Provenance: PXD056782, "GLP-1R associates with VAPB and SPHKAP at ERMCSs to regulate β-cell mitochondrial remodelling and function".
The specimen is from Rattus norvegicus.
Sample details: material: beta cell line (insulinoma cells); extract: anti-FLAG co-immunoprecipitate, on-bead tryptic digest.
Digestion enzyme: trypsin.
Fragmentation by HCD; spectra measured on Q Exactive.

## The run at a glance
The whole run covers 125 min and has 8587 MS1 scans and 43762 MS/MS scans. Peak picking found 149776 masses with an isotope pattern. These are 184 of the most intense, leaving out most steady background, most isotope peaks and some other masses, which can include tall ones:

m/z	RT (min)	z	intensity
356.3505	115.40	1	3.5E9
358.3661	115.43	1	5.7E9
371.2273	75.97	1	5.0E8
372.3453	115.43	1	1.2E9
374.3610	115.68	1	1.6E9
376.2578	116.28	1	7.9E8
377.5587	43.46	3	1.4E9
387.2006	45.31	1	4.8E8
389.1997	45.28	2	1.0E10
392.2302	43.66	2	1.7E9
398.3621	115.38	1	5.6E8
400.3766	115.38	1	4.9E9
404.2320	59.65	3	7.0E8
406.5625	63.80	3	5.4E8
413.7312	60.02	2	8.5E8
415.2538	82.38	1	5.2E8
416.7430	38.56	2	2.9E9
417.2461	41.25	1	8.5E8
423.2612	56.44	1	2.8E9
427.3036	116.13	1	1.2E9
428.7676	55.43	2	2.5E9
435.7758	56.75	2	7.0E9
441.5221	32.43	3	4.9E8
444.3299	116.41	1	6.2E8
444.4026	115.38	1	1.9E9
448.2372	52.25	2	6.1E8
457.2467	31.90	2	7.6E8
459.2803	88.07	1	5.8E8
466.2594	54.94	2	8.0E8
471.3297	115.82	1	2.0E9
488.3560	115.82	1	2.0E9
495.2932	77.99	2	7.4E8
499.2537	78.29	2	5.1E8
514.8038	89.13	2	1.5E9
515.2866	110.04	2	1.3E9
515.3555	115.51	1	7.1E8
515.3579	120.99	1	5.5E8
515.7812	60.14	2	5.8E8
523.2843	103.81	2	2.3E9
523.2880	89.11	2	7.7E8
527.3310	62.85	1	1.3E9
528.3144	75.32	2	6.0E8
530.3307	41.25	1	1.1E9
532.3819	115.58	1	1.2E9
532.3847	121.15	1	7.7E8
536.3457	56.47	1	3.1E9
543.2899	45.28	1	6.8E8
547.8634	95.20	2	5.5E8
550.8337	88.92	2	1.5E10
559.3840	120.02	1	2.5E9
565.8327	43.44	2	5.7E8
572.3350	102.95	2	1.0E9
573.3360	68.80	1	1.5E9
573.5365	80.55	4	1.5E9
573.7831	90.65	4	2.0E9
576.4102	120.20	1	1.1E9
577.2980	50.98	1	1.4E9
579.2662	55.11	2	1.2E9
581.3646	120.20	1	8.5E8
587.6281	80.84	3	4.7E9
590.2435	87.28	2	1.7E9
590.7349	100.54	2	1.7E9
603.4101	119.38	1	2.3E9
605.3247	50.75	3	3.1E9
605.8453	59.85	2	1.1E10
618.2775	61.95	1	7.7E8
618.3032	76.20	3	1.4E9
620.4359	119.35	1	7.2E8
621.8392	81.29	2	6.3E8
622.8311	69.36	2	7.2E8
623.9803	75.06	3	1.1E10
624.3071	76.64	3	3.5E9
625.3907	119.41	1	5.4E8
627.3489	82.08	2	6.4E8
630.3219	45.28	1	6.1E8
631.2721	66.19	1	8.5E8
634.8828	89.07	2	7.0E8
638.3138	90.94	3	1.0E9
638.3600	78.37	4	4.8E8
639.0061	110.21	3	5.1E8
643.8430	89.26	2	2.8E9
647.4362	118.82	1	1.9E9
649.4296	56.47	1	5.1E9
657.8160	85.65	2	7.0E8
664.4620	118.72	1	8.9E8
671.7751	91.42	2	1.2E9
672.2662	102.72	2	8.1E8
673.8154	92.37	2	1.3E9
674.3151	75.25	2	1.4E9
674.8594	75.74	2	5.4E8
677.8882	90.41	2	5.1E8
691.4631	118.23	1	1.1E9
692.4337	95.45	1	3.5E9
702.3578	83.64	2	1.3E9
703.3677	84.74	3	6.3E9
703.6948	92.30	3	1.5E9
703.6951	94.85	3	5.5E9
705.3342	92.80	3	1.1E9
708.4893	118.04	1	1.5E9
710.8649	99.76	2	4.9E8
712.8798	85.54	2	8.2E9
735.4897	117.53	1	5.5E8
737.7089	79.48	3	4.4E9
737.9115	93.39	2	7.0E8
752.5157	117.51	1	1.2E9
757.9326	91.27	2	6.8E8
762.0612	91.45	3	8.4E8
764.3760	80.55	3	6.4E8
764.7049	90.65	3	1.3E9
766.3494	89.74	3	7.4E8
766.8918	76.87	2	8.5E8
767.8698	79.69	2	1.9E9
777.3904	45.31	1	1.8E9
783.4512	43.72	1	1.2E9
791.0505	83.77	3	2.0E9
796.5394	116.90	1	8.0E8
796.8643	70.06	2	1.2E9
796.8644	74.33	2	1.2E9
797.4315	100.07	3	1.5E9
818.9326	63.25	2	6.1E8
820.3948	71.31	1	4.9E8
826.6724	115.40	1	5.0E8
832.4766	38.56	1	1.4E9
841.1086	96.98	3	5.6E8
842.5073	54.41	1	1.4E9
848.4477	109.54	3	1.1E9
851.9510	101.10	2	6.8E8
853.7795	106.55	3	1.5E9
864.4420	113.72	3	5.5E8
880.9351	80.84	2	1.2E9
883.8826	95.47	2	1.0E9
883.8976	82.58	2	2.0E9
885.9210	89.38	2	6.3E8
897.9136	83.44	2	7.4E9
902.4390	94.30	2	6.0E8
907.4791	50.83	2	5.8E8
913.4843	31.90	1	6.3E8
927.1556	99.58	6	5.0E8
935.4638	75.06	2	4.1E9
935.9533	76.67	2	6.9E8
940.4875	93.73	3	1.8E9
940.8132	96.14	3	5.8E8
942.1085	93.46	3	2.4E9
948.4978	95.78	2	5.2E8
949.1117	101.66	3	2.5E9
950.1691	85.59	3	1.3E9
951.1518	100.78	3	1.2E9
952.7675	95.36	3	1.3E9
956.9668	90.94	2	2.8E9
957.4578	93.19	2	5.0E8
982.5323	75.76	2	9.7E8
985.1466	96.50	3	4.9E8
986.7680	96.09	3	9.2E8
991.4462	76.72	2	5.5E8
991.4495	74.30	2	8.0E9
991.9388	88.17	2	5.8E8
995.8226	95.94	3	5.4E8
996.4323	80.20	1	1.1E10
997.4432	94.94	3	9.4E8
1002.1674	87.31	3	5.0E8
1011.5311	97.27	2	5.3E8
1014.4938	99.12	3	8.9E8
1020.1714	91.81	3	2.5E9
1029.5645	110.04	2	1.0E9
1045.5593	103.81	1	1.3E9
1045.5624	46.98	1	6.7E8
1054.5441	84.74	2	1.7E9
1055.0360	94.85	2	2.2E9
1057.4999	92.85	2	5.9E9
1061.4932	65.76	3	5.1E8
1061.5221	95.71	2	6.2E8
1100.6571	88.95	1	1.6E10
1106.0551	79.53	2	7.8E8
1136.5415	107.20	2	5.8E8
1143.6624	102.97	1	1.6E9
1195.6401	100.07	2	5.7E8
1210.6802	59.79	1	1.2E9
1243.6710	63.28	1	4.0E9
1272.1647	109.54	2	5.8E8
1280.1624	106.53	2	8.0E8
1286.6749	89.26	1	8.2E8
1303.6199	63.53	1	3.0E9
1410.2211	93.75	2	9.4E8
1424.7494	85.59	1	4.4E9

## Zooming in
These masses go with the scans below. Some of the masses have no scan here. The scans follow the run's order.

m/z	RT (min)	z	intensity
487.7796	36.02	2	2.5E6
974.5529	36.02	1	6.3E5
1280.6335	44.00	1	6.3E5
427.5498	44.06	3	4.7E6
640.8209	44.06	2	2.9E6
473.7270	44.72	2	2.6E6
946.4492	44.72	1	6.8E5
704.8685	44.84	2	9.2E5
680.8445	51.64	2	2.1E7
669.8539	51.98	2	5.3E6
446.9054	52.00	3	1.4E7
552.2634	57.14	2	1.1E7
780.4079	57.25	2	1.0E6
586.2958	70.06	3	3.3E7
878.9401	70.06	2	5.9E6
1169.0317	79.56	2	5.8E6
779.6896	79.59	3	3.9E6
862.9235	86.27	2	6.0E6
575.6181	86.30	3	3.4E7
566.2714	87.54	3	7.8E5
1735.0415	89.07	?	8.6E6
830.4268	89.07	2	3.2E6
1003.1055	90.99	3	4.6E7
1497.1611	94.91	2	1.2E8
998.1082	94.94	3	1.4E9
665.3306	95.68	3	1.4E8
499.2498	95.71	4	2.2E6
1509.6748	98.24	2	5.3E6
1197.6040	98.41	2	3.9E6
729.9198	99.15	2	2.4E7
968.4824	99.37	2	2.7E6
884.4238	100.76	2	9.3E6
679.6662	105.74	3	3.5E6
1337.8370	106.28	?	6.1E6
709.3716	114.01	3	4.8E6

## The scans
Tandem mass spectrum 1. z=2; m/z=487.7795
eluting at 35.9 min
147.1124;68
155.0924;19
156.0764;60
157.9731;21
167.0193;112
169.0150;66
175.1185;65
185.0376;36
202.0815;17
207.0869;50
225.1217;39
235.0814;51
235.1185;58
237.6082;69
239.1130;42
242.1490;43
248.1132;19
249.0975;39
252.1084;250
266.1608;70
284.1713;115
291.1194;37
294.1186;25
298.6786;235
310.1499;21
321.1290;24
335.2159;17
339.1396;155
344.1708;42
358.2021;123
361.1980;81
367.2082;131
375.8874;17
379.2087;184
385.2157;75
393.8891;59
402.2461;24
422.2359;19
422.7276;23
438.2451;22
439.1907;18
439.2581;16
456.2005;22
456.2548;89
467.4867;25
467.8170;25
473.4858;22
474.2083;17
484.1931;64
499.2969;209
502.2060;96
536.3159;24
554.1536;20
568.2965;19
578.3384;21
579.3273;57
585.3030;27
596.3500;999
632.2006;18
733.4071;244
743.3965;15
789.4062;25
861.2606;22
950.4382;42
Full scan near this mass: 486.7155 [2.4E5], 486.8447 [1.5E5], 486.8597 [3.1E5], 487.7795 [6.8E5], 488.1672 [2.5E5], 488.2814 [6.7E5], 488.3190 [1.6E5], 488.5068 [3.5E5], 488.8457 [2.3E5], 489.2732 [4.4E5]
Top candidate: LQHPPAGVR
Confidence: 98%
Not ruled out: -
Annotation: 175.1185 [y1], 225.1217 [b2-NH3], 235.1185 [internal HP], 242.1490 [b2], 298.6786 [y6^2], 361.1980 [b3-H2O], 367.2082 [y7^2], 379.2087 [b3], 385.2157 [y4-NH3], 402.2461 [y4], 422.2359 [internal PPAGV], 422.7276 [y8-NH3^2], 499.2969 [y5], 579.3273 [y6-NH3], 596.3500 [y6], 733.4071 [y7]

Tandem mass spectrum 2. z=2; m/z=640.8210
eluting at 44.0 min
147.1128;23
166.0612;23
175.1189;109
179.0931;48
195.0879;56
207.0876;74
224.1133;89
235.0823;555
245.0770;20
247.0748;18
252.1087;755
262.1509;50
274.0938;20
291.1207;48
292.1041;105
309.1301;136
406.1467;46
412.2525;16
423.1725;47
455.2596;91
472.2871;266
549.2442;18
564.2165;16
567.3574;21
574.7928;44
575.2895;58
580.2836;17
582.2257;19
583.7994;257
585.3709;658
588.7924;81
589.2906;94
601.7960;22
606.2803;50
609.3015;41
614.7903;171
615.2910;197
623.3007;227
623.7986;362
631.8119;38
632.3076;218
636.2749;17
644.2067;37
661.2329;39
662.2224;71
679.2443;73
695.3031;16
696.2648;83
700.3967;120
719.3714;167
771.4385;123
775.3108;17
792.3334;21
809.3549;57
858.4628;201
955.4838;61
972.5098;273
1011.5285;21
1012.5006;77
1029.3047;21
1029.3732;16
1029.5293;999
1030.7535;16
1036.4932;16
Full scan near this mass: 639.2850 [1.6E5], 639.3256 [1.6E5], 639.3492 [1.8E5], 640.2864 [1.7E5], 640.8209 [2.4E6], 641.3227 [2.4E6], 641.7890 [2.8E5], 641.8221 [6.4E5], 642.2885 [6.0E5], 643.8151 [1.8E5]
Top candidate: NHGNSADLPLSR
Confidence: 99%
Not ruled out: -
Annotation: 175.1189 [y1], 195.0879 [internal HG], 224.1133 [a2], 235.0823 [b2-NH3], 252.1087 [b2], 262.1509 [y2], 291.1207 [b6^2], 292.1041 [b3-NH3], 309.1301 [b3], 406.1467 [b4-NH3], 423.1725 [b4], 455.2596 [y4-NH3], 472.2871 [y4], 564.2165 [b6-NH3], 567.3574 [y5-H2O], 574.7928 [y11-H2O^2], 575.2895 [y11-NH3^2], 583.7994 [y11^2], 585.3709 [y5], 631.8119 [parent-H2O^2], 632.3076 [parent-NH3^2], 679.2443 [b7-NH3], 696.2648 [b7], 700.3967 [y6], 771.4385 [y7], 792.3334 [b8-NH3], 809.3549 [b8], 858.4628 [y8], 955.4838 [y9-NH3], 972.5098 [y9], 1011.5285 [y10-H2O], 1012.5006 [y10-NH3], 1029.5293 [y10]

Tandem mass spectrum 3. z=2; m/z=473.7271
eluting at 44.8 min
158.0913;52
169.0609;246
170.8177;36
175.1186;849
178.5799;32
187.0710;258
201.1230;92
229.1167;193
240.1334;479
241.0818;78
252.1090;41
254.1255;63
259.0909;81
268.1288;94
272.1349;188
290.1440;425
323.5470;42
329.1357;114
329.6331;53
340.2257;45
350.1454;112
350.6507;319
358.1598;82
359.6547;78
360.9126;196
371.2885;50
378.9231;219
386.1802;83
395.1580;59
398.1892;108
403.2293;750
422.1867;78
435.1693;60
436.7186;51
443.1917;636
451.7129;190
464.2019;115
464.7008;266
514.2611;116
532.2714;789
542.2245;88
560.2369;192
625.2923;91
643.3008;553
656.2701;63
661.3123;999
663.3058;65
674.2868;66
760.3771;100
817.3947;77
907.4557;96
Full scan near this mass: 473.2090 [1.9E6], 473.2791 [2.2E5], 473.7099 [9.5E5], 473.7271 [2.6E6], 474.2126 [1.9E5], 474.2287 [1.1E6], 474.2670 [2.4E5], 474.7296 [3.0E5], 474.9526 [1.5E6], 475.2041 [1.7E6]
Top candidate: EGVEEIDR
Confidence: 99%
Not ruled out: -
Annotation: 158.0913 [y1-NH3], 169.0609 [b2-H2O], 175.1186 [y1], 187.0710 [b2], 201.1230 [internal VE-CO], 229.1167 [internal VE], 241.0818 [internal EE-H2O], 259.0909 [internal EE], 268.1288 [b3-H2O], 272.1349 [y2-H2O], 290.1440 [y2], 358.1598 [internal VEE], 403.2293 [y3], 514.2611 [y4-H2O], 532.2714 [y4], 643.3008 [y5-H2O], 661.3123 [y5], 760.3771 [y6], 817.3947 [y7]

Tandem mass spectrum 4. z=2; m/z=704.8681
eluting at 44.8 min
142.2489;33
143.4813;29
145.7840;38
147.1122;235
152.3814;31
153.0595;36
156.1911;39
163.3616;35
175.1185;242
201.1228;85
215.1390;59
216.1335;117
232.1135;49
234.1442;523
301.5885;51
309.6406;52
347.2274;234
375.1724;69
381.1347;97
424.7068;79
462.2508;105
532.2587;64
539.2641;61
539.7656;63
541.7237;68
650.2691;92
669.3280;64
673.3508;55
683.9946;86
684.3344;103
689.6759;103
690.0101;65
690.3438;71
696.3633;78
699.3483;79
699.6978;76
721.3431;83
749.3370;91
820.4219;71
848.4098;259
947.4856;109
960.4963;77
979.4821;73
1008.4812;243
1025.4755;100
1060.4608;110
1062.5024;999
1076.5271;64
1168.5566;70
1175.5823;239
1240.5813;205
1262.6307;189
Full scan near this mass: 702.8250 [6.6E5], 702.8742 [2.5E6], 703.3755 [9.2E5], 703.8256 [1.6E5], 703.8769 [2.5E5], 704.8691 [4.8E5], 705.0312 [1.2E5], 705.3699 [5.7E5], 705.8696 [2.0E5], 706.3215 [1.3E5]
Top candidate: not identified

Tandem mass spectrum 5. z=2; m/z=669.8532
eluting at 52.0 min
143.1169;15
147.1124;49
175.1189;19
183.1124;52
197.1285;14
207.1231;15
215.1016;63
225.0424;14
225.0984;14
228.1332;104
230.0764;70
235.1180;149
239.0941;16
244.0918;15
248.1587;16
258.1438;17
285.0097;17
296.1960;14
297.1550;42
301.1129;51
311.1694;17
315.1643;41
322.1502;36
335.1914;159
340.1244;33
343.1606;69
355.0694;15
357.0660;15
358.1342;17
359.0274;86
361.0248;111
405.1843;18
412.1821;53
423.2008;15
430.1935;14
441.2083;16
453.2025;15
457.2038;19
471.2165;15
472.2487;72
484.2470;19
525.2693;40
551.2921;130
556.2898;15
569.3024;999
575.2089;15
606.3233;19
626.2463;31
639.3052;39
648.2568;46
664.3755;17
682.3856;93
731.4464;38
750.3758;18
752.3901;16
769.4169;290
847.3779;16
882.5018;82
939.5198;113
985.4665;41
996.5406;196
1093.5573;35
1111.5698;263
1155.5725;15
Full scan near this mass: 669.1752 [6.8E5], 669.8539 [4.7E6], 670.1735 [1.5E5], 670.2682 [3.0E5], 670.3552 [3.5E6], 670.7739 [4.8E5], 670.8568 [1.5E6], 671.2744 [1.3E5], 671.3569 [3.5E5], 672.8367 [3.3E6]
Top candidate: GAVDGGLSIPHSTK
Confidence: 99%
Not ruled out: -
Annotation: 147.1124 [y1], 207.1231 [internal PH-CO], 215.1016 [internal VD], 225.0984 [internal HS], 228.1332 [b3], 230.0764 [internal DGG], 235.1180 [internal PH], 248.1587 [y2], 258.1438 [internal GLS], 315.1643 [a4], 322.1502 [internal PHS], 335.1914 [y3], 343.1606 [b4], 457.2038 [b6], 472.2487 [y4], 551.2921 [y5-H2O], 556.2898 [y11^2], 569.3024 [y5], 639.3052 [b8-H2O], 664.3755 [y6-H2O], 682.3856 [y6], 752.3901 [b9-H2O], 769.4169 [y7], 882.5018 [y8], 939.5198 [y9], 996.5406 [y10], 1093.5573 [y11-H2O], 1111.5698 [y11]

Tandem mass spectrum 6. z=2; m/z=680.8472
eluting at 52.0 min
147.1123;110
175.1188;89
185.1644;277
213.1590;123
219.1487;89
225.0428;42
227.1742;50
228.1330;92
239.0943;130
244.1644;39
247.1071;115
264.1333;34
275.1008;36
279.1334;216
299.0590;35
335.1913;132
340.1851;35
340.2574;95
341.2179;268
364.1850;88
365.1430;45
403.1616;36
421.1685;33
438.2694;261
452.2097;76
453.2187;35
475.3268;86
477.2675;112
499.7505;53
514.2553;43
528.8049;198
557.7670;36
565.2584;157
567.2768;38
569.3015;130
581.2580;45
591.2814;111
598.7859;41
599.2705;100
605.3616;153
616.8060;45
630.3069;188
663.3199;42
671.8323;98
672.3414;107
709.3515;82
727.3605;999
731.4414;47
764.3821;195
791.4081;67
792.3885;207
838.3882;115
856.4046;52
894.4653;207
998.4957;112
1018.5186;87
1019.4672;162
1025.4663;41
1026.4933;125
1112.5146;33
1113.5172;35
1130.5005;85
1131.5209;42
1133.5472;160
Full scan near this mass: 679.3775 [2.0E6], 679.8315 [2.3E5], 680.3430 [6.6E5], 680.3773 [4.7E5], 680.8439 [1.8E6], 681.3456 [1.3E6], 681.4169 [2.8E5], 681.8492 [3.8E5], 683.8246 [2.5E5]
Top candidate: LVQYEPPQEEK selected as M+1
Confidence: 90%
Not ruled out: -
Annotation: 147.1123 [y1], 185.1644 [a2], 213.1590 [b2], 341.2179 [b3], 364.1850 [y6^2], 403.1616 [internal QYE-H2O], 421.1685 [internal QYE], 452.2097 [internal EPPQ], 565.2584 [y9-H2O^2], 581.2580 [internal PPQEE], 630.3069 [y5], 671.8323 [parent-NH3^2], 709.3515 [y6-H2O], 727.3605 [y6], 838.3882 [y7-H2O], 856.4046 [y7], 1019.4672 [y8], 1130.5005 [y9-NH3]

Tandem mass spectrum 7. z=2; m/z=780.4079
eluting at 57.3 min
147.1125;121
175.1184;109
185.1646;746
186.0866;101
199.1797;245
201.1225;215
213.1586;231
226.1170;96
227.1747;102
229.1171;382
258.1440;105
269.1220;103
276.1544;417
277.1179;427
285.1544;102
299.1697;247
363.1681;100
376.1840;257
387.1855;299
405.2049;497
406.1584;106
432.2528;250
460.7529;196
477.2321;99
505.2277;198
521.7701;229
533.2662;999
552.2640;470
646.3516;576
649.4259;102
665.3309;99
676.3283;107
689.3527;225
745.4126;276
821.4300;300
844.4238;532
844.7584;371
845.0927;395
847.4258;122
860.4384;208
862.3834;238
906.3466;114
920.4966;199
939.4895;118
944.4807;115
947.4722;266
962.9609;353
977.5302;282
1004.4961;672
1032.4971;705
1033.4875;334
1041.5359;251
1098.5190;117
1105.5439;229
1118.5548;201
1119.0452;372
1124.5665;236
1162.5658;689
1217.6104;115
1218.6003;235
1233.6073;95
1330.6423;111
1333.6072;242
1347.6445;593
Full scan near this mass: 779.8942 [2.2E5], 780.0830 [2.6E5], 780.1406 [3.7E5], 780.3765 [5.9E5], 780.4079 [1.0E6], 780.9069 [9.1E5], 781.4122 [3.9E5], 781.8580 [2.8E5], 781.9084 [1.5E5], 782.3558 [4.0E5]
Top candidate: LVGGAGTGSDVLGAGNSK
Confidence: 99%
Not ruled out: -
Annotation: 147.1125 [y1], 185.1646 [a2], 186.0866 [internal GGA], 213.1586 [b2], 285.1544 [internal VGGA], 299.1697 [internal LGAG], 405.2049 [y4], 533.2662 [y6], 646.3516 [y7], 745.4126 [y8], 860.4384 [y9], 947.4722 [y10], 1004.4961 [y11], 1105.5439 [y12], 1162.5658 [y13], 1233.6073 [y14], 1347.6445 [y16]

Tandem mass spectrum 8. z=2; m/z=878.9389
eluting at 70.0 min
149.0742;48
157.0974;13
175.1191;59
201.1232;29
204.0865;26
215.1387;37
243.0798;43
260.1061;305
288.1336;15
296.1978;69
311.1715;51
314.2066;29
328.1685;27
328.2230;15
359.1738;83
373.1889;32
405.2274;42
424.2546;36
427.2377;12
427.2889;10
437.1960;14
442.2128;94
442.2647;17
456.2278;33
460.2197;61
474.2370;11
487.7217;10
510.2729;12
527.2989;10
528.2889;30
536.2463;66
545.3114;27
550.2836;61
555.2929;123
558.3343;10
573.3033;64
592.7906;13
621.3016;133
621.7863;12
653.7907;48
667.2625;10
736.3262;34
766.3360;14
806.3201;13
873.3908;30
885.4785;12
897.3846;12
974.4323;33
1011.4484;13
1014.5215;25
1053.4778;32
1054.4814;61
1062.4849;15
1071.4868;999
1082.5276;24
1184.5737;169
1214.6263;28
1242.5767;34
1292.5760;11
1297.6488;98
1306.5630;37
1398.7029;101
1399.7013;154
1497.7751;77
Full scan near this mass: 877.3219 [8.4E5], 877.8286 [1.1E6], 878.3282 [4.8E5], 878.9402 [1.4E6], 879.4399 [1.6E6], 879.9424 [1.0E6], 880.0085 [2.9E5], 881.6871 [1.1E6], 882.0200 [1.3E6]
Top candidate: MQVTLIPTHDSEVMR
Confidence: 99%
Not ruled out: -
Annotation: 175.1191 [y1], 201.1232 [internal VT], 215.1387 [internal TL], 243.0798 [b2-NH3], 260.1061 [b2], 296.1978 [internal VTL-H2O], 314.2066 [internal VTL], 328.2230 [internal TLI], 359.1738 [b3], 405.2274 [y3], 427.2889 [internal VTLI], 437.1960 [y7^2], 442.2128 [b4-H2O], 442.2647 [internal QVTL], 460.2197 [b4], 487.7217 [y8^2], 536.2463 [y9^2], 545.3114 [a5], 555.2929 [b5-H2O], 573.3033 [b5], 592.7906 [y10^2], 621.3016 [y5], 667.2625 [internal PTHDSE], 736.3262 [y6], 873.3908 [y7], 974.4323 [y8], 1053.4778 [y9-H2O], 1071.4868 [y9], 1184.5737 [y10], 1297.6488 [y11], 1398.7029 [y12], 1399.7013 [y12 M+1], 1497.7751 [y13]

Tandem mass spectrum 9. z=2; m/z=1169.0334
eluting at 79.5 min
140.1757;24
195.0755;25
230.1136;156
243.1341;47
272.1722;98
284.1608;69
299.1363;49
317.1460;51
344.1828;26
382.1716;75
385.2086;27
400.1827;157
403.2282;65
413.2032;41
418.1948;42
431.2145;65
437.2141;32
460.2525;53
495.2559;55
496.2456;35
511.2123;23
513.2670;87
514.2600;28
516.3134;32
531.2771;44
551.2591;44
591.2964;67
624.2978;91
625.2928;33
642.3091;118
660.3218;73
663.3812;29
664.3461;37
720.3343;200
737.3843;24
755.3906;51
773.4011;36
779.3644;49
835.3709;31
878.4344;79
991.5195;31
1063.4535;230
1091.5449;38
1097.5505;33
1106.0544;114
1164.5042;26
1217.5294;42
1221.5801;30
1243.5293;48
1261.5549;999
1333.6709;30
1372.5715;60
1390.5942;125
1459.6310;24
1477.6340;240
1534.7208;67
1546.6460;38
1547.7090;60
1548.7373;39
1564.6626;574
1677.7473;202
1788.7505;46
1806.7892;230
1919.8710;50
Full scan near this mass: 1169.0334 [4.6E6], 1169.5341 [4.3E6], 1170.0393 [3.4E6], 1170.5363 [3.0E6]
Top candidate: TQSTIEISSEPTPMDEMSTPR
Confidence: 99%
Not ruled out: -
Annotation: 230.1136 [b2], 243.1341 [internal IE], 272.1722 [y2], 299.1363 [b3-H2O], 317.1460 [b3], 344.1828 [internal TIE], 400.1827 [b4-H2O], 418.1948 [b4], 431.2145 [internal STIE], 460.2525 [y4], 513.2670 [b5-H2O], 531.2771 [b5], 591.2964 [y5], 642.3091 [b6-H2O], 660.3218 [b6], 720.3343 [y6], 755.3906 [b7-H2O], 773.4011 [b7], 1063.4535 [y9], 1164.5042 [y10], 1261.5549 [y11], 1390.5942 [y12], 1459.6310 [y13-H2O], 1477.6340 [y13], 1546.6460 [y14-H2O], 1564.6626 [y14], 1677.7473 [y15], 1806.7892 [y16], 1919.8710 [y17]

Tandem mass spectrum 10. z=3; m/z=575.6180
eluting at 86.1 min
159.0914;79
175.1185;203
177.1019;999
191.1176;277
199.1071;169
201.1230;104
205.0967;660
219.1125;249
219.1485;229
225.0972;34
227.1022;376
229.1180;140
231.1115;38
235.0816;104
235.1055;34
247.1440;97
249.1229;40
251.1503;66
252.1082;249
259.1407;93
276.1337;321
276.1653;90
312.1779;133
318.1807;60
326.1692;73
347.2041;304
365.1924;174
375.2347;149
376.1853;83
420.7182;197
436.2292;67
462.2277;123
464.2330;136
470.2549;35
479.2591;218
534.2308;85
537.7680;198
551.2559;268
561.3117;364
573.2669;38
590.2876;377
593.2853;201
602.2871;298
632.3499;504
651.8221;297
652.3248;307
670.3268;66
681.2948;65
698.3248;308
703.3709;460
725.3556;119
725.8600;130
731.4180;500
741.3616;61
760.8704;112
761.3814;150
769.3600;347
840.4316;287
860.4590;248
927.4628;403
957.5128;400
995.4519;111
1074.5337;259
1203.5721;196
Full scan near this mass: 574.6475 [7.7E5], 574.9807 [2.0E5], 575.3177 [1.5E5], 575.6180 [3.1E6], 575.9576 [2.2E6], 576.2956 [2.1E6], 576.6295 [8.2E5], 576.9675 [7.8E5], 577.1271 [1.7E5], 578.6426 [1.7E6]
Top candidate: GFAFVEFSHLQDATR
Confidence: 99%
Not ruled out: -
Annotation: 175.1185 [y1], 177.1019 [a2], 191.1176 [internal FA-CO], 201.1230 [internal VE-CO], 205.0967 [b2], 219.1125 [internal FA], 219.1485 [internal FV-CO], 225.0972 [internal SH], 229.1180 [internal VE], 235.1055 [internal FS], 247.1440 [internal FV], 251.1503 [internal HL], 259.1407 [y2-NH3], 276.1337 [b3], 276.1653 [y2], 318.1807 [internal AFV], 347.2041 [y3], 376.1853 [internal FVE], 420.7182 [y7^2], 462.2277 [y4], 464.2330 [y8^2], 537.7680 [y9^2], 573.2669 [y5-NH3], 590.2876 [y5], 593.2853 [y10-H2O^2], 602.2871 [y10^2], 651.8221 [y11^2], 652.3248 [y11^2 M+1], 703.3709 [y6], 760.8704 [y13^2], 840.4316 [y7], 927.4628 [y8], 1074.5337 [y9], 1203.5721 [y10]
Apparently also in the isolation window: NHIADFAPEVAWVTR, 3+, precursor 575.96. Ions: 252.1082 [b2], 365.1924 [b3], 375.2347 [y3], 436.2292 [b4], 551.2559 [b5], 561.3117 [y4], 632.3499 [y5], 698.3248 [b6], 731.4180 [y6], 769.3600 [b7], 860.4590 [y7], 957.5128 [y8], 995.4519 [b9]

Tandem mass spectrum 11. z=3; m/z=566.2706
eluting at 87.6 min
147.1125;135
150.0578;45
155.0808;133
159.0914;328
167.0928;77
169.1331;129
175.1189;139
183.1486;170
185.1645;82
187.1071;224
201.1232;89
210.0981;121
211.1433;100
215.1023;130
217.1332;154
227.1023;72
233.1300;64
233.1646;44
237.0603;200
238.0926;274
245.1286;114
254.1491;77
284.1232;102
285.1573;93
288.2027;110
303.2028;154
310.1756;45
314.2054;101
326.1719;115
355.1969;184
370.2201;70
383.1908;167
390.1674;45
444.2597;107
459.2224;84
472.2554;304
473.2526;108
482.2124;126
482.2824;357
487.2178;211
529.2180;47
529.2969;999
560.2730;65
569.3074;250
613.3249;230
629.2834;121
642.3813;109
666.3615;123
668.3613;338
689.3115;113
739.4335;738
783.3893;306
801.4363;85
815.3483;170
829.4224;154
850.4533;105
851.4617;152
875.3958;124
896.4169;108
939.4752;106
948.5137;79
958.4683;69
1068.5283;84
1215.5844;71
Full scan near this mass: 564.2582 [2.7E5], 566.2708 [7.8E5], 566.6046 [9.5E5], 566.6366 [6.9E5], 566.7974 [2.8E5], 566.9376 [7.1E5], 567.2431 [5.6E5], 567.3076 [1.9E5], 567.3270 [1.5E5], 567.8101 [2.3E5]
Top candidate: (+43.01)-GHPFFEGVDWGHIR
Confidence: 90%
Not ruled out: -
Annotation: 159.0914 [immonium W], 175.1189 [y1], 210.0981 [a2], 233.1300 [y4-NH3^2], 238.0926 [b2], 288.2027 [y2], 326.1719 [y5-NH3^2], 383.1908 [y6-H2O^2], 482.2124 [b4], 482.2824 [y4], 560.2730 [parent-H2O^3], 629.2834 [b5], 668.3613 [y5], 783.3893 [y6], 815.3483 [b7], 939.4752 [y8], 1068.5283 [y9], 1215.5844 [y10]

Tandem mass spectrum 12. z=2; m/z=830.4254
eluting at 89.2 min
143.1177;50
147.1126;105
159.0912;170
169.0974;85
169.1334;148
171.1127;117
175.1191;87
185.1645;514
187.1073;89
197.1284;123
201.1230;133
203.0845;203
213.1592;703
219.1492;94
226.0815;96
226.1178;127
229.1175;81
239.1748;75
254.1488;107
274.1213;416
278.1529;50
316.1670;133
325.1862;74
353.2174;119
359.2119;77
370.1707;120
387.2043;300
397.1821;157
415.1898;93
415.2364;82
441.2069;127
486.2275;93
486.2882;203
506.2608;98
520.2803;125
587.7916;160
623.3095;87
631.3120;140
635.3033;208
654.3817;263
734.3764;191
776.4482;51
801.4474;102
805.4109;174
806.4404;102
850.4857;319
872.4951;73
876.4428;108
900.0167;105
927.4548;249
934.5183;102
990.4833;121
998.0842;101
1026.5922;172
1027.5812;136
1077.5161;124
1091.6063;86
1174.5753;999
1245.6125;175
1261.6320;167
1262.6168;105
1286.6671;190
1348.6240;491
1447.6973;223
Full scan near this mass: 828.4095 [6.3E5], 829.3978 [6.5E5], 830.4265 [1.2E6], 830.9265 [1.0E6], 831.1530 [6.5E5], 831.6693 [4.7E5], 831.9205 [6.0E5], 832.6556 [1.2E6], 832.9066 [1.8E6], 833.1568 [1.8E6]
Top candidate: VLVCAPSNAAVDELMK
Confidence: 99%
Not ruled out: -
Annotation: 143.1177 [internal AV-CO], 147.1126 [y1], 169.0974 [internal AP], 171.1127 [internal AV], 185.1645 [a2], 203.0845 [internal VC], 213.1592 [b2], 274.1213 [internal VCA], 278.1529 [y2], 316.1670 [internal LVC], 370.1707 [internal APSN], 387.2043 [internal LVCA], 415.2364 [b4], 441.2069 [internal PSNAA], 520.2803 [y4], 587.7916 [y11^2], 623.3095 [y12^2], 635.3033 [y5], 734.3764 [y6], 805.4109 [y7], 876.4428 [y8], 990.4833 [y9], 1077.5161 [y10], 1174.5753 [y11], 1245.6125 [y12], 1348.6240 [y13], 1447.6973 [y14]

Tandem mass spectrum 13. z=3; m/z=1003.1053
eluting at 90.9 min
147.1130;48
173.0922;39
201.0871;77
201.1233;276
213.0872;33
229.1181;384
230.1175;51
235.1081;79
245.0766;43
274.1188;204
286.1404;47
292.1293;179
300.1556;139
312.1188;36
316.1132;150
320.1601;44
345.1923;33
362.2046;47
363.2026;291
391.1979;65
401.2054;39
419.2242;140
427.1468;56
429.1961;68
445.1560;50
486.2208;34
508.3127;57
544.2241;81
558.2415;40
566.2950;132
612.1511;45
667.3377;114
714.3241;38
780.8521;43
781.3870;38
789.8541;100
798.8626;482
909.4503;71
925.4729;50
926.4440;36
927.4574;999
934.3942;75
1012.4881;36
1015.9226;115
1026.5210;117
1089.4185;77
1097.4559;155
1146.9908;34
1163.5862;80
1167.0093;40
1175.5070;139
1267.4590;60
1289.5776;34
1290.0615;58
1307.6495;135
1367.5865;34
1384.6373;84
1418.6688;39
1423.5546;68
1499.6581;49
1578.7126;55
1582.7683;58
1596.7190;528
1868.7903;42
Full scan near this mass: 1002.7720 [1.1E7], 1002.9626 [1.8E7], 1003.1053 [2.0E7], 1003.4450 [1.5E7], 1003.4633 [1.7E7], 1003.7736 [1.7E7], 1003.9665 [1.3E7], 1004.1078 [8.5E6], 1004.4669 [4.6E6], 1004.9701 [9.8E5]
Top candidate: VEAEDVGVYYCM(+15.99)Q(+0.98)QREYPYTFGGGTK
Confidence: 40%
Not ruled out: VEAEDVGVYYCM(+15.99)QQ(+0.98)REYPYTFGGGTK 35%; VEAEDVGVYYCM(+15.99)QQREYPYTFGGGTK selected as M+1 5%
Annotation, taking the likeliest candidate: 147.1130 [y1], 173.0922 [y4-NH3^2], 201.1233 [a2], 229.1181 [b2], 300.1556 [b3], 316.1132 [internal AED], 320.1601 [internal GVY], 362.2046 [y4], 401.2054 [a4], 419.2242 [y5], 429.1961 [b4], 445.1560 [internal EAED], 544.2241 [b5], 566.2950 [y6], 667.3377 [y7], 909.4503 [y9-H2O], 927.4574 [y9], 1290.0615 [y22^2]

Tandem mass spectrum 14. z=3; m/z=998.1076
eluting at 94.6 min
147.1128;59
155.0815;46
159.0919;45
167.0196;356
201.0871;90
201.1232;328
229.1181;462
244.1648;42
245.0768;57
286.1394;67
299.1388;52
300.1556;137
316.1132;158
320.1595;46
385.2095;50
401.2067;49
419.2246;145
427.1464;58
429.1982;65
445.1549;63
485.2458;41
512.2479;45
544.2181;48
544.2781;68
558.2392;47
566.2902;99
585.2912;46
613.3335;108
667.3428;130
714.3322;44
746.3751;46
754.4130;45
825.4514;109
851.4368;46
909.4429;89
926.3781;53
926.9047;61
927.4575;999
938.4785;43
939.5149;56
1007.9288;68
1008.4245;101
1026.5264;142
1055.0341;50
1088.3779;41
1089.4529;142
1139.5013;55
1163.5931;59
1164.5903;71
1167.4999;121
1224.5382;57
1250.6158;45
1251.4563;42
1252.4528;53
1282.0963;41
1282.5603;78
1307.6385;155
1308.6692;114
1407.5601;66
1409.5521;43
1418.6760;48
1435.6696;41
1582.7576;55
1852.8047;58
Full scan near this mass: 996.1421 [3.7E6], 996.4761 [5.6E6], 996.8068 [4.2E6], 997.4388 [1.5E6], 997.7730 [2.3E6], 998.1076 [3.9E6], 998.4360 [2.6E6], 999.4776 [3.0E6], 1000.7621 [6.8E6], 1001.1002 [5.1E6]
Top candidate: VEAEDVGVYYCMQ(+0.98)QREYPYTFGGGTK selected as M+1
Confidence: 45%
Not ruled out: VEAEDVGVYYCMQQ(+0.98)REYPYTFGGGTK selected as M+1 40%; VEAEDVGVYYCMQQREYPYTFGGGTK selected as M+2 5%
Annotation, taking the likeliest candidate: 147.1128 [y1], 201.0871 [internal EA], 201.1232 [a2], 229.1181 [b2], 245.0768 [internal ED], 300.1556 [b3], 316.1132 [internal AED], 320.1595 [internal GVY], 419.2246 [y5], 429.1982 [b4], 445.1549 [internal EAED], 566.2902 [y6], 667.3428 [y7], 909.4429 [y9-H2O], 927.4575 [y9]

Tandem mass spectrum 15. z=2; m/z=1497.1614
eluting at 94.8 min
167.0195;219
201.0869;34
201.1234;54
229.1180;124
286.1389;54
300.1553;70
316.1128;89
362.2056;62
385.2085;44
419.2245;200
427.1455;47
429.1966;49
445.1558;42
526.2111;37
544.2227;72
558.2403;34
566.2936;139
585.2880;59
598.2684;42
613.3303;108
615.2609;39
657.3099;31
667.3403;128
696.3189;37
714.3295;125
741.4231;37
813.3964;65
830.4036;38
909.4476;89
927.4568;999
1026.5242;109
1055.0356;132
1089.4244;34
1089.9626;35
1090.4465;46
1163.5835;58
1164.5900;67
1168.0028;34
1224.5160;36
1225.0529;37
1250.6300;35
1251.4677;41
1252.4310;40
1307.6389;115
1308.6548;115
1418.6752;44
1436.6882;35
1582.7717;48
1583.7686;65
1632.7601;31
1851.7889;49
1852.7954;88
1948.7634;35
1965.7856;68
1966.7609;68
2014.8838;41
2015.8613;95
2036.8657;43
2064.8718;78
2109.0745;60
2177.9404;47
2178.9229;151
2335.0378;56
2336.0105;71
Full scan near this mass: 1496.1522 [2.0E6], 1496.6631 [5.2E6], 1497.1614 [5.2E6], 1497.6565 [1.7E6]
Top candidate: VEAEDVGVYYCMQQ(+0.98)REYPYTFGGGTK selected as M+2
Confidence: 45%
Not ruled out: VEAEDVGVYYCMQ(+0.98)QREYPYTFGGGTK selected as M+2 45%
Annotation, taking the likeliest candidate: 201.0869 [internal EA], 201.1234 [a2], 229.1180 [b2], 300.1553 [b3], 316.1128 [internal AED], 362.2056 [y4], 419.2245 [y5], 429.1966 [b4], 445.1558 [internal EAED], 526.2111 [b5-H2O], 544.2227 [b5], 566.2936 [y6], 667.3403 [y7], 830.4036 [y8], 909.4476 [y9-H2O], 927.4568 [y9], 1632.7601 [y14], 2036.8657 [a17], 2064.8718 [b17]

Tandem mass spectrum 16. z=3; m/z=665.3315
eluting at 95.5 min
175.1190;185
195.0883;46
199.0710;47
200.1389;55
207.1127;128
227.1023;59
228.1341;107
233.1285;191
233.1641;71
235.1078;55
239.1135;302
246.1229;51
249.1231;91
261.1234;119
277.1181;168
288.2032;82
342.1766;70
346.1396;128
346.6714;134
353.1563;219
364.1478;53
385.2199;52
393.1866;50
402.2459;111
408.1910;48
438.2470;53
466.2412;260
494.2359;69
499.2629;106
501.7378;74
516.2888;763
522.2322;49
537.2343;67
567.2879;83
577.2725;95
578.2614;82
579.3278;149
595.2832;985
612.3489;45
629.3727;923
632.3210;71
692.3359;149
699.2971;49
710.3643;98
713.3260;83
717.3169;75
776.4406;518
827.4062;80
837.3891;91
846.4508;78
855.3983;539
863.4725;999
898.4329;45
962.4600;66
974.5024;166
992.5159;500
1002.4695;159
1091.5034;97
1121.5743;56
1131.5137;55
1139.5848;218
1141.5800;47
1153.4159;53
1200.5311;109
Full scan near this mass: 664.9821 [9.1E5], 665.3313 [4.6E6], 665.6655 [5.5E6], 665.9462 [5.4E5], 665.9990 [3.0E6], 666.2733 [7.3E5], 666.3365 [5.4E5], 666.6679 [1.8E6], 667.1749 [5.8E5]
Top candidate: THNLEPYFESFINNLR
Confidence: 99%
Not ruled out: -
Annotation: 175.1190 [y1], 200.1389 [internal NL-CO], 207.1127 [internal SF-CO], 227.1023 [internal EP], 228.1341 [internal NL], 233.1285 [internal PY-CO], 235.1078 [internal SF], 239.1135 [b2], 249.1231 [internal FE-CO], 261.1234 [internal PY], 277.1181 [internal FE], 288.2032 [y2], 342.1766 [internal INN], 346.1396 [internal FES-H2O], 346.6714 [b6^2], 353.1563 [b3], 364.1478 [internal FES], 385.2199 [y3-NH3], 402.2459 [y3], 408.1910 [internal PYF], 438.2470 [a4], 466.2412 [b4], 494.2359 [internal HNLE], 499.2629 [y4-NH3], 501.7378 [b8^2], 516.2888 [y4], 537.2343 [internal EPYF], 567.2879 [a5], 577.2725 [b5-H2O], 578.2614 [b5-NH3], 595.2832 [b5], 612.3489 [y5-NH3], 629.3727 [y5], 692.3359 [b6], 776.4406 [y6], 827.4062 [a7], 837.3891 [b7-H2O], 846.4508 [y7-NH3], 855.3983 [b7], 863.4725 [y7], 974.5024 [y8-H2O], 992.5159 [y8], 1002.4695 [b8], 1121.5743 [y9-H2O], 1131.5137 [b9], 1139.5848 [y9], 1200.5311 [b10-H2O]

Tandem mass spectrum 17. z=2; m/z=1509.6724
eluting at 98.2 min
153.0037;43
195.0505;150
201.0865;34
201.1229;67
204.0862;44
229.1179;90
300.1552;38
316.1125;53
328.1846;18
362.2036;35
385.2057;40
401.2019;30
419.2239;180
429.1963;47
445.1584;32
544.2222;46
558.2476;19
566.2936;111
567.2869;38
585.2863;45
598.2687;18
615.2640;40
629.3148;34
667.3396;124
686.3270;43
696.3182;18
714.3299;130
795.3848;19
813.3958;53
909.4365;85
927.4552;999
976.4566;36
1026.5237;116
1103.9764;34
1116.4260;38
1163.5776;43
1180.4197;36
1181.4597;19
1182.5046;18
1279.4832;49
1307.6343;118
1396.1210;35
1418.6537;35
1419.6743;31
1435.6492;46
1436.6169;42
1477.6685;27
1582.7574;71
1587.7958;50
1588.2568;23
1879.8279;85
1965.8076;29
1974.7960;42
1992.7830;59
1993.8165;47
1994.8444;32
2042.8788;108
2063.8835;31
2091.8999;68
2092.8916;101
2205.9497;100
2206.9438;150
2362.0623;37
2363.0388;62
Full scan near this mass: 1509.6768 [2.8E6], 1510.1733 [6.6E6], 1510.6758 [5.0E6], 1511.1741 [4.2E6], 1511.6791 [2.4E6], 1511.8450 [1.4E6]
Top candidate: no peptide assigned

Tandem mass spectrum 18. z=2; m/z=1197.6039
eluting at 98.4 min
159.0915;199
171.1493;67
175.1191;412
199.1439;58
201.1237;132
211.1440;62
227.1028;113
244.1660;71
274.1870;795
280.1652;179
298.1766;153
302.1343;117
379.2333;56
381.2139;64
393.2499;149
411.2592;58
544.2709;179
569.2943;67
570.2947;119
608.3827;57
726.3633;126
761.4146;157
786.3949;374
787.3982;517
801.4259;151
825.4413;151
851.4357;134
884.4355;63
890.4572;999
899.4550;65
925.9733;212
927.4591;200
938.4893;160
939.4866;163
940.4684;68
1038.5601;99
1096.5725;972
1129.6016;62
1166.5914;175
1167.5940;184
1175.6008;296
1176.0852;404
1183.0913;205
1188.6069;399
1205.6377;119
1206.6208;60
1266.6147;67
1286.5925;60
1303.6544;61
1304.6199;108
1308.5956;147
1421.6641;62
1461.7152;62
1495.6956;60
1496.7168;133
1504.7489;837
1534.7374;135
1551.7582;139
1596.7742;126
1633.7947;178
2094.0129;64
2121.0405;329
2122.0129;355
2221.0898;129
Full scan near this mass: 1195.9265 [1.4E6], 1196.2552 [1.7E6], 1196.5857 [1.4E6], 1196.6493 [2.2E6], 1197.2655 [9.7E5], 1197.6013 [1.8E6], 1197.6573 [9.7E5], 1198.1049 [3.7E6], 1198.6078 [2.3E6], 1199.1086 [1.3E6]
Top candidate: SDVLETVVLINPSDEAVSTEVR with a sodium ion in place of a proton (+21.982 Da); the site is not settled
Confidence: 40%
Not ruled out: -
Annotation: 171.1493 [internal VV-CO], 175.1191 [y1], 199.1439 [internal VV], 201.1237 [internal TV], 274.1870 [y2], 302.1343 [b3], 726.3633 [b7-H2O], 761.4146 [y7], 825.4413 [b8-H2O], 890.4572 [y8], 925.9733 [y17^2], 1096.5725 [y20^2], 1188.6069 [parent-H2O^2], 1504.7489 [b14], 1534.7374 [y14-NH3], 1551.7582 [y14], 1633.7947 [b15]

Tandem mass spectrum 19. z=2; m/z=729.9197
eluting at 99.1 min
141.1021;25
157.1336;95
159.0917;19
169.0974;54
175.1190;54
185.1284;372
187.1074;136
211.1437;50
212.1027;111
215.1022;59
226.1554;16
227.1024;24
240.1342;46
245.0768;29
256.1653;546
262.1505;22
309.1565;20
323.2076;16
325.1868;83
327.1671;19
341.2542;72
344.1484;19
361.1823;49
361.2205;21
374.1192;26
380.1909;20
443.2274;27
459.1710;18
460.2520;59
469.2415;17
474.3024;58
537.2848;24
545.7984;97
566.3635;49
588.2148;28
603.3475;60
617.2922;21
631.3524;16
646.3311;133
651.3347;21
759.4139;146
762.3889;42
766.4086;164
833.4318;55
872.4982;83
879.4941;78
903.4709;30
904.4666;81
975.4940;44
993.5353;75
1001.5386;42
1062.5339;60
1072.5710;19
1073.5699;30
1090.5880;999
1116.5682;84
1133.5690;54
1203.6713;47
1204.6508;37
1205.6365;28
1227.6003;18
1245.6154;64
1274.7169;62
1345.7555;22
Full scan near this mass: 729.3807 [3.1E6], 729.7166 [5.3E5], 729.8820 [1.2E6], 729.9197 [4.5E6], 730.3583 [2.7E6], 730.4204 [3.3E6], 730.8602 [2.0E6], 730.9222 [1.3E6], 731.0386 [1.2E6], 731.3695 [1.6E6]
Top candidate: LAALPNIYELVSR
Confidence: 99%
Not ruled out: -
Annotation: 157.1336 [a2], 169.0974 [internal VS-H2O], 175.1190 [y1], 185.1284 [b2], 187.1074 [internal VS], 211.1437 [internal LP], 212.1027 [internal PN], 256.1653 [b3], 262.1505 [y2], 325.1868 [internal LPN], 361.2205 [y3], 474.3024 [y4], 537.2848 [y9-NH3^2], 545.7984 [y9^2], 603.3475 [y5], 617.2922 [internal PNIYE], 766.4086 [y6], 879.4941 [y7], 993.5353 [y8], 1072.5710 [y9-H2O], 1073.5699 [y9-NH3], 1090.5880 [y9], 1203.6713 [y10], 1274.7169 [y11], 1345.7555 [y12]
Apparently also in the isolation window: DVEDEILWVGER, 2+, precursor 730.36. Ions: 215.1022 [b2], 361.1823 [y3], 459.1710 [b4], 460.2520 [y4], 588.2148 [b5], 646.3311 [y5], 759.4139 [y6], 872.4982 [y7], 1001.5386 [y8], 1116.5682 [y9], 1245.6154 [y10]

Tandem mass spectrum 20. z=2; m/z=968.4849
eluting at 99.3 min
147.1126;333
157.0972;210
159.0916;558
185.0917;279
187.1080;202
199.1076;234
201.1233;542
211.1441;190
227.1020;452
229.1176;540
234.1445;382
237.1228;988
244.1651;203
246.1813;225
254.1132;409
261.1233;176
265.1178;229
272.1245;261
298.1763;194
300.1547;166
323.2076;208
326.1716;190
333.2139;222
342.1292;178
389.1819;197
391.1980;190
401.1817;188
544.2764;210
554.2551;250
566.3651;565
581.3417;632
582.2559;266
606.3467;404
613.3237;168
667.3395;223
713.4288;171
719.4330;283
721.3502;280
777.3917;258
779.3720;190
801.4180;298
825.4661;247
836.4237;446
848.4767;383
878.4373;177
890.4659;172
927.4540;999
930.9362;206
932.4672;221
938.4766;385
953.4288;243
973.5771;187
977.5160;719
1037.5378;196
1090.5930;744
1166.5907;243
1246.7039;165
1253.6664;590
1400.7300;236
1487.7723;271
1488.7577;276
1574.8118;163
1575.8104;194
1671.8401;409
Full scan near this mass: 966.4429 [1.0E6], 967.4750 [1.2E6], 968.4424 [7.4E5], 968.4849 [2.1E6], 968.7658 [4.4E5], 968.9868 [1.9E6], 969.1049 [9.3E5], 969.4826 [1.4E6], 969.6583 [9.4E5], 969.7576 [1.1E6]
Top candidate: TYPSSFYLEEISSVVSK
Confidence: 99%
Not ruled out: -
Annotation: 147.1126 [y1], 234.1445 [y2], 237.1228 [a2], 254.1132 [internal PSS-H2O], 265.1178 [b2], 272.1245 [internal PSS], 333.2139 [y3], 582.2559 [internal PSSFY], 606.3467 [y6], 719.4330 [y7], 836.4237 [y15^2], 848.4767 [y8], 977.5160 [y9], 1090.5930 [y10], 1253.6664 [y11], 1400.7300 [y12], 1487.7723 [y13], 1574.8118 [y14], 1575.8104 [y14 M+1], 1671.8401 [y15]

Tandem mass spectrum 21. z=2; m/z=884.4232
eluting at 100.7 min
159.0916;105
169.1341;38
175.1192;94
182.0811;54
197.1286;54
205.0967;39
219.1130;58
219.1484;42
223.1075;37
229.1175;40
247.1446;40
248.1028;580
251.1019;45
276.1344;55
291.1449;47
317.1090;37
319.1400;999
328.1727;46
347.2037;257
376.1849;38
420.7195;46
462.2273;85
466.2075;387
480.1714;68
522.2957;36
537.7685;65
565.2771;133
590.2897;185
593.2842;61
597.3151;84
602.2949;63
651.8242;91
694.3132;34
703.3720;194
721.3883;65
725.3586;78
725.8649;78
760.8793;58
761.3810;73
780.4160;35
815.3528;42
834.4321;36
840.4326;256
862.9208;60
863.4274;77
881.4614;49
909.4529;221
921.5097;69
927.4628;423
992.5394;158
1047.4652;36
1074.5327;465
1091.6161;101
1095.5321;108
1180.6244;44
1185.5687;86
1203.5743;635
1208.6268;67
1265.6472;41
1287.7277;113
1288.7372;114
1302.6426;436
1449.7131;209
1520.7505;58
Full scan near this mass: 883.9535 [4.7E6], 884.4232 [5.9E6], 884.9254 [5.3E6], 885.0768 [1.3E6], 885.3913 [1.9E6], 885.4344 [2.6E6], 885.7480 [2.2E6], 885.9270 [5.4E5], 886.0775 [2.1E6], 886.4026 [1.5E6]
Relative to scan 10, the neutral mass is about 43.00 Da heavier. Shared peaks include scan 10's y7^2, y8, y9, y9^2, y10, y10^2, y11^2 and y13^2. Moved by the same mass: scan 10's b2 to 248.1028, b3 to 319.1400.
Top candidate: (+43.01)-GFAFVEFSHLQDATR
Confidence: 85%
Not ruled out: -
Annotation: 175.1192 [y1], 219.1130 [internal FA], 219.1484 [internal FV-CO], 229.1175 [internal VE], 247.1446 [internal FV], 248.1028 [b2], 291.1449 [a3], 319.1400 [b3], 347.2037 [y3], 376.1849 [internal FVE], 420.7195 [y7^2], 462.2273 [y4], 466.2075 [b4], 537.7685 [y9^2], 565.2771 [b5], 590.2897 [y5], 593.2842 [y10-H2O^2], 602.2949 [y10^2], 651.8242 [y11^2], 694.3132 [b6], 703.3720 [y6], 725.3586 [y12^2], 725.8649 [y12^2 M+1], 760.8793 [y13^2], 761.3810 [y13^2 M+1], 840.4326 [y7], 909.4529 [y8-H2O], 927.4628 [y8], 1047.4652 [b9-H2O], 1074.5327 [y9], 1185.5687 [y10-H2O], 1203.5743 [y10], 1302.6426 [y11], 1449.7131 [y12], 1520.7505 [y13]

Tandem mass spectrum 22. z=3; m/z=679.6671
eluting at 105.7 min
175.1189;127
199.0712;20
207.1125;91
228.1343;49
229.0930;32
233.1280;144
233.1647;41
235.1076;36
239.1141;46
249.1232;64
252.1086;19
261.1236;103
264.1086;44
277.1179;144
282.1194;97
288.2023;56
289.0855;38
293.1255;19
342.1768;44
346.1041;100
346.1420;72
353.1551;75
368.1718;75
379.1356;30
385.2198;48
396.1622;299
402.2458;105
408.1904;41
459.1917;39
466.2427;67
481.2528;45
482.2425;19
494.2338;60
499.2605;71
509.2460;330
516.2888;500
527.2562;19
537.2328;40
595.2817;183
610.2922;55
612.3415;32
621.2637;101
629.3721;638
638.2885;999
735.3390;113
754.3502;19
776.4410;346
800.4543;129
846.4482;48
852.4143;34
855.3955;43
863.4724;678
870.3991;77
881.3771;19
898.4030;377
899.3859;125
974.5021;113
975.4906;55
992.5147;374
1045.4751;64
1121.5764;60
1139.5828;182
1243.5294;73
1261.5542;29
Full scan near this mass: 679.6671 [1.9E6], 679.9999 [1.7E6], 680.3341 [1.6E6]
Relative to scan 16, the neutral mass is about 43.01 Da heavier. The peaks in common include that scan's y2, y3, y4, y5, y6, y7, y8 and y9. Shifted by that mass: that scan's b2 to 282.1194, b3 to 396.1622, b4 to 509.2460, b5 to 638.2885, b6 to 735.3390.
Top candidate: (+43.01)-THNLEPYFESFINNLR
Confidence: 90%
Not ruled out: -
Annotation: 175.1189 [y1], 207.1125 [internal SF-CO], 228.1343 [internal NL], 229.0930 [internal NN], 233.1280 [internal PY-CO], 235.1076 [internal SF], 249.1232 [internal FE-CO], 252.1086 [internal HN], 261.1236 [internal PY], 264.1086 [b2-H2O], 277.1179 [internal FE], 282.1194 [b2], 288.2023 [y2], 342.1768 [internal INN], 368.1718 [b6^2], 379.1356 [b3-NH3], 385.2198 [y3-NH3], 396.1622 [b3], 402.2458 [y3], 408.1904 [internal PYF], 481.2528 [a4], 494.2338 [internal HNLE], 499.2605 [y4-NH3], 509.2460 [b4], 516.2888 [y4], 537.2328 [internal EPYF], 610.2922 [a5], 612.3415 [y5-NH3], 621.2637 [b5-NH3], 629.3721 [y5], 638.2885 [b5], 735.3390 [b6], 776.4410 [y6], 846.4482 [y7-NH3], 863.4724 [y7], 881.3771 [b7-NH3], 898.4030 [b7], 974.5021 [y8-H2O], 975.4906 [y8-NH3], 992.5147 [y8], 1045.4751 [b8], 1121.5764 [y9-H2O], 1139.5828 [y9], 1243.5294 [b10-H2O], 1261.5542 [b10]

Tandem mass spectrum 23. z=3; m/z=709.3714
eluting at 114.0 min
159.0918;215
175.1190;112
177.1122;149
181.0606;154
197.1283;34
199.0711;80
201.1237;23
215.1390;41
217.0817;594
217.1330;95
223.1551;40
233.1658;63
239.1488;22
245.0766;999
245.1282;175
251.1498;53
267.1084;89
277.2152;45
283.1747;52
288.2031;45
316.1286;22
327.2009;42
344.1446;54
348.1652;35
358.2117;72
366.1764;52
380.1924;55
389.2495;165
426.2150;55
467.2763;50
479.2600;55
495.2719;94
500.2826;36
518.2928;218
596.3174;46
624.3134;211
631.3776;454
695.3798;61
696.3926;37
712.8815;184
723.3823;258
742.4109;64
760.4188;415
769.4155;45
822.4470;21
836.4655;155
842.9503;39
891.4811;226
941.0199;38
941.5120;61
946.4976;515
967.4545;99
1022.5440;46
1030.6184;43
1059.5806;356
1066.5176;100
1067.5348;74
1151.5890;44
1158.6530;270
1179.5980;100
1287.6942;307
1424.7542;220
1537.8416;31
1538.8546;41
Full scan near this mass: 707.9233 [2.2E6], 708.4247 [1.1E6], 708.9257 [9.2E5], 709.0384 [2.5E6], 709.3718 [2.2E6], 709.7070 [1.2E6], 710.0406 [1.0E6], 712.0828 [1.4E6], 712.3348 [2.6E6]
Top candidate: DEVPFLHEVLWELETLR selected as M+1
Confidence: 99%
Not ruled out: -
Annotation: 159.0918 [immonium W], 175.1190 [y1], 197.1283 [internal VP], 215.1390 [internal TL], 217.0817 [a2], 217.1330 [internal PF-CO], 223.1551 [internal LH-CO], 245.0766 [b2], 245.1282 [internal PF], 251.1498 [internal LH], 267.1084 [internal HE], 288.2031 [y2], 316.1286 [internal WE], 344.1446 [b3], 348.1652 [internal HEV-H2O], 358.2117 [internal PFL], 366.1764 [internal HEV], 380.1924 [internal LHE], 389.2495 [y3], 479.2600 [internal LHEV], 495.2719 [internal PFLH], 500.2826 [y4-H2O], 518.2928 [y4], 624.3134 [internal PFLHE], 631.3776 [y5], 712.8815 [y11^2], 723.3823 [internal PFLHEV], 742.4109 [y6-H2O], 760.4188 [y6], 769.4155 [y12^2], 842.9503 [y13^2], 891.4811 [y14^2], 941.0199 [y15^2], 946.4976 [y7], 967.4545 [b8], 1059.5806 [y8], 1066.5176 [b9], 1158.6530 [y9], 1179.5980 [b10], 1287.6942 [y10], 1424.7542 [y11], 1537.8416 [y12], 1538.8546 [y12 M+1]

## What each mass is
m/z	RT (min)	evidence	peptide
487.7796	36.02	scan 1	LQHPPAGVR
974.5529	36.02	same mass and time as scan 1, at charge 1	LQHPPAGVR
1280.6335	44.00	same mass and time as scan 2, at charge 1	NHGNSADLPLSR
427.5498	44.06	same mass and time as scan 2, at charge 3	NHGNSADLPLSR
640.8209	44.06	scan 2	NHGNSADLPLSR
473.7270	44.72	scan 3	EGVEEIDR
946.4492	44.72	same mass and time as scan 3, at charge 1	EGVEEIDR
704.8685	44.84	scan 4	unassigned
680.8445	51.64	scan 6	LVQYEPPQEEK selected as M+1
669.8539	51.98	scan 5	GAVDGGLSIPHSTK
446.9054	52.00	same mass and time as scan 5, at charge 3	GAVDGGLSIPHSTK
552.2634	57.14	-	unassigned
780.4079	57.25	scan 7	LVGGAGTGSDVLGAGNSK
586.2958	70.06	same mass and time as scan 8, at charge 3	MQVTLIPTHDSEVMR
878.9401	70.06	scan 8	MQVTLIPTHDSEVMR
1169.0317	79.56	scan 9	TQSTIEISSEPTPMDEMSTPR
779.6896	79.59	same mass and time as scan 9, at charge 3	TQSTIEISSEPTPMDEMSTPR
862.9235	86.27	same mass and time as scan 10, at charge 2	GFAFVEFSHLQDATR
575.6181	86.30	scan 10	GFAFVEFSHLQDATR
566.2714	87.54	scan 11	(+43.01)-GHPFFEGVDWGHIR
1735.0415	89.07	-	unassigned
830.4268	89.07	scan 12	VLVCAPSNAAVDELMK
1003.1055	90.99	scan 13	VEAEDVGVYYCM(+15.99)Q(+0.98)QREYPYTFGGGTK (modification uncertain)
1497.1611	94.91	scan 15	VEAEDVGVYYCMQQ(+0.98)REYPYTFGGGTK selected as M+2 (uncertain)
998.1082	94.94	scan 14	VEAEDVGVYYCMQ(+0.98)QREYPYTFGGGTK selected as M+1 (uncertain)
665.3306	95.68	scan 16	THNLEPYFESFINNLR
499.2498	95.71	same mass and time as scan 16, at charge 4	THNLEPYFESFINNLR
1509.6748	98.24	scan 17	unassigned
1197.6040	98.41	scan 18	SDVLETVVLINPSDEAVSTEVR, carrying a sodium ion in place of a proton (+21.982 Da) at an undetermined site (only a guess)
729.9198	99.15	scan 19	LAALPNIYELVSR
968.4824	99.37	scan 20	TYPSSFYLEEISSVVSK
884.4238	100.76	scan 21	(+43.01)-GFAFVEFSHLQDATR
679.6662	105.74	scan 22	(+43.01)-THNLEPYFESFINNLR
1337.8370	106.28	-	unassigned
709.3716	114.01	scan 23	DEVPFLHEVLWELETLR selected as M+1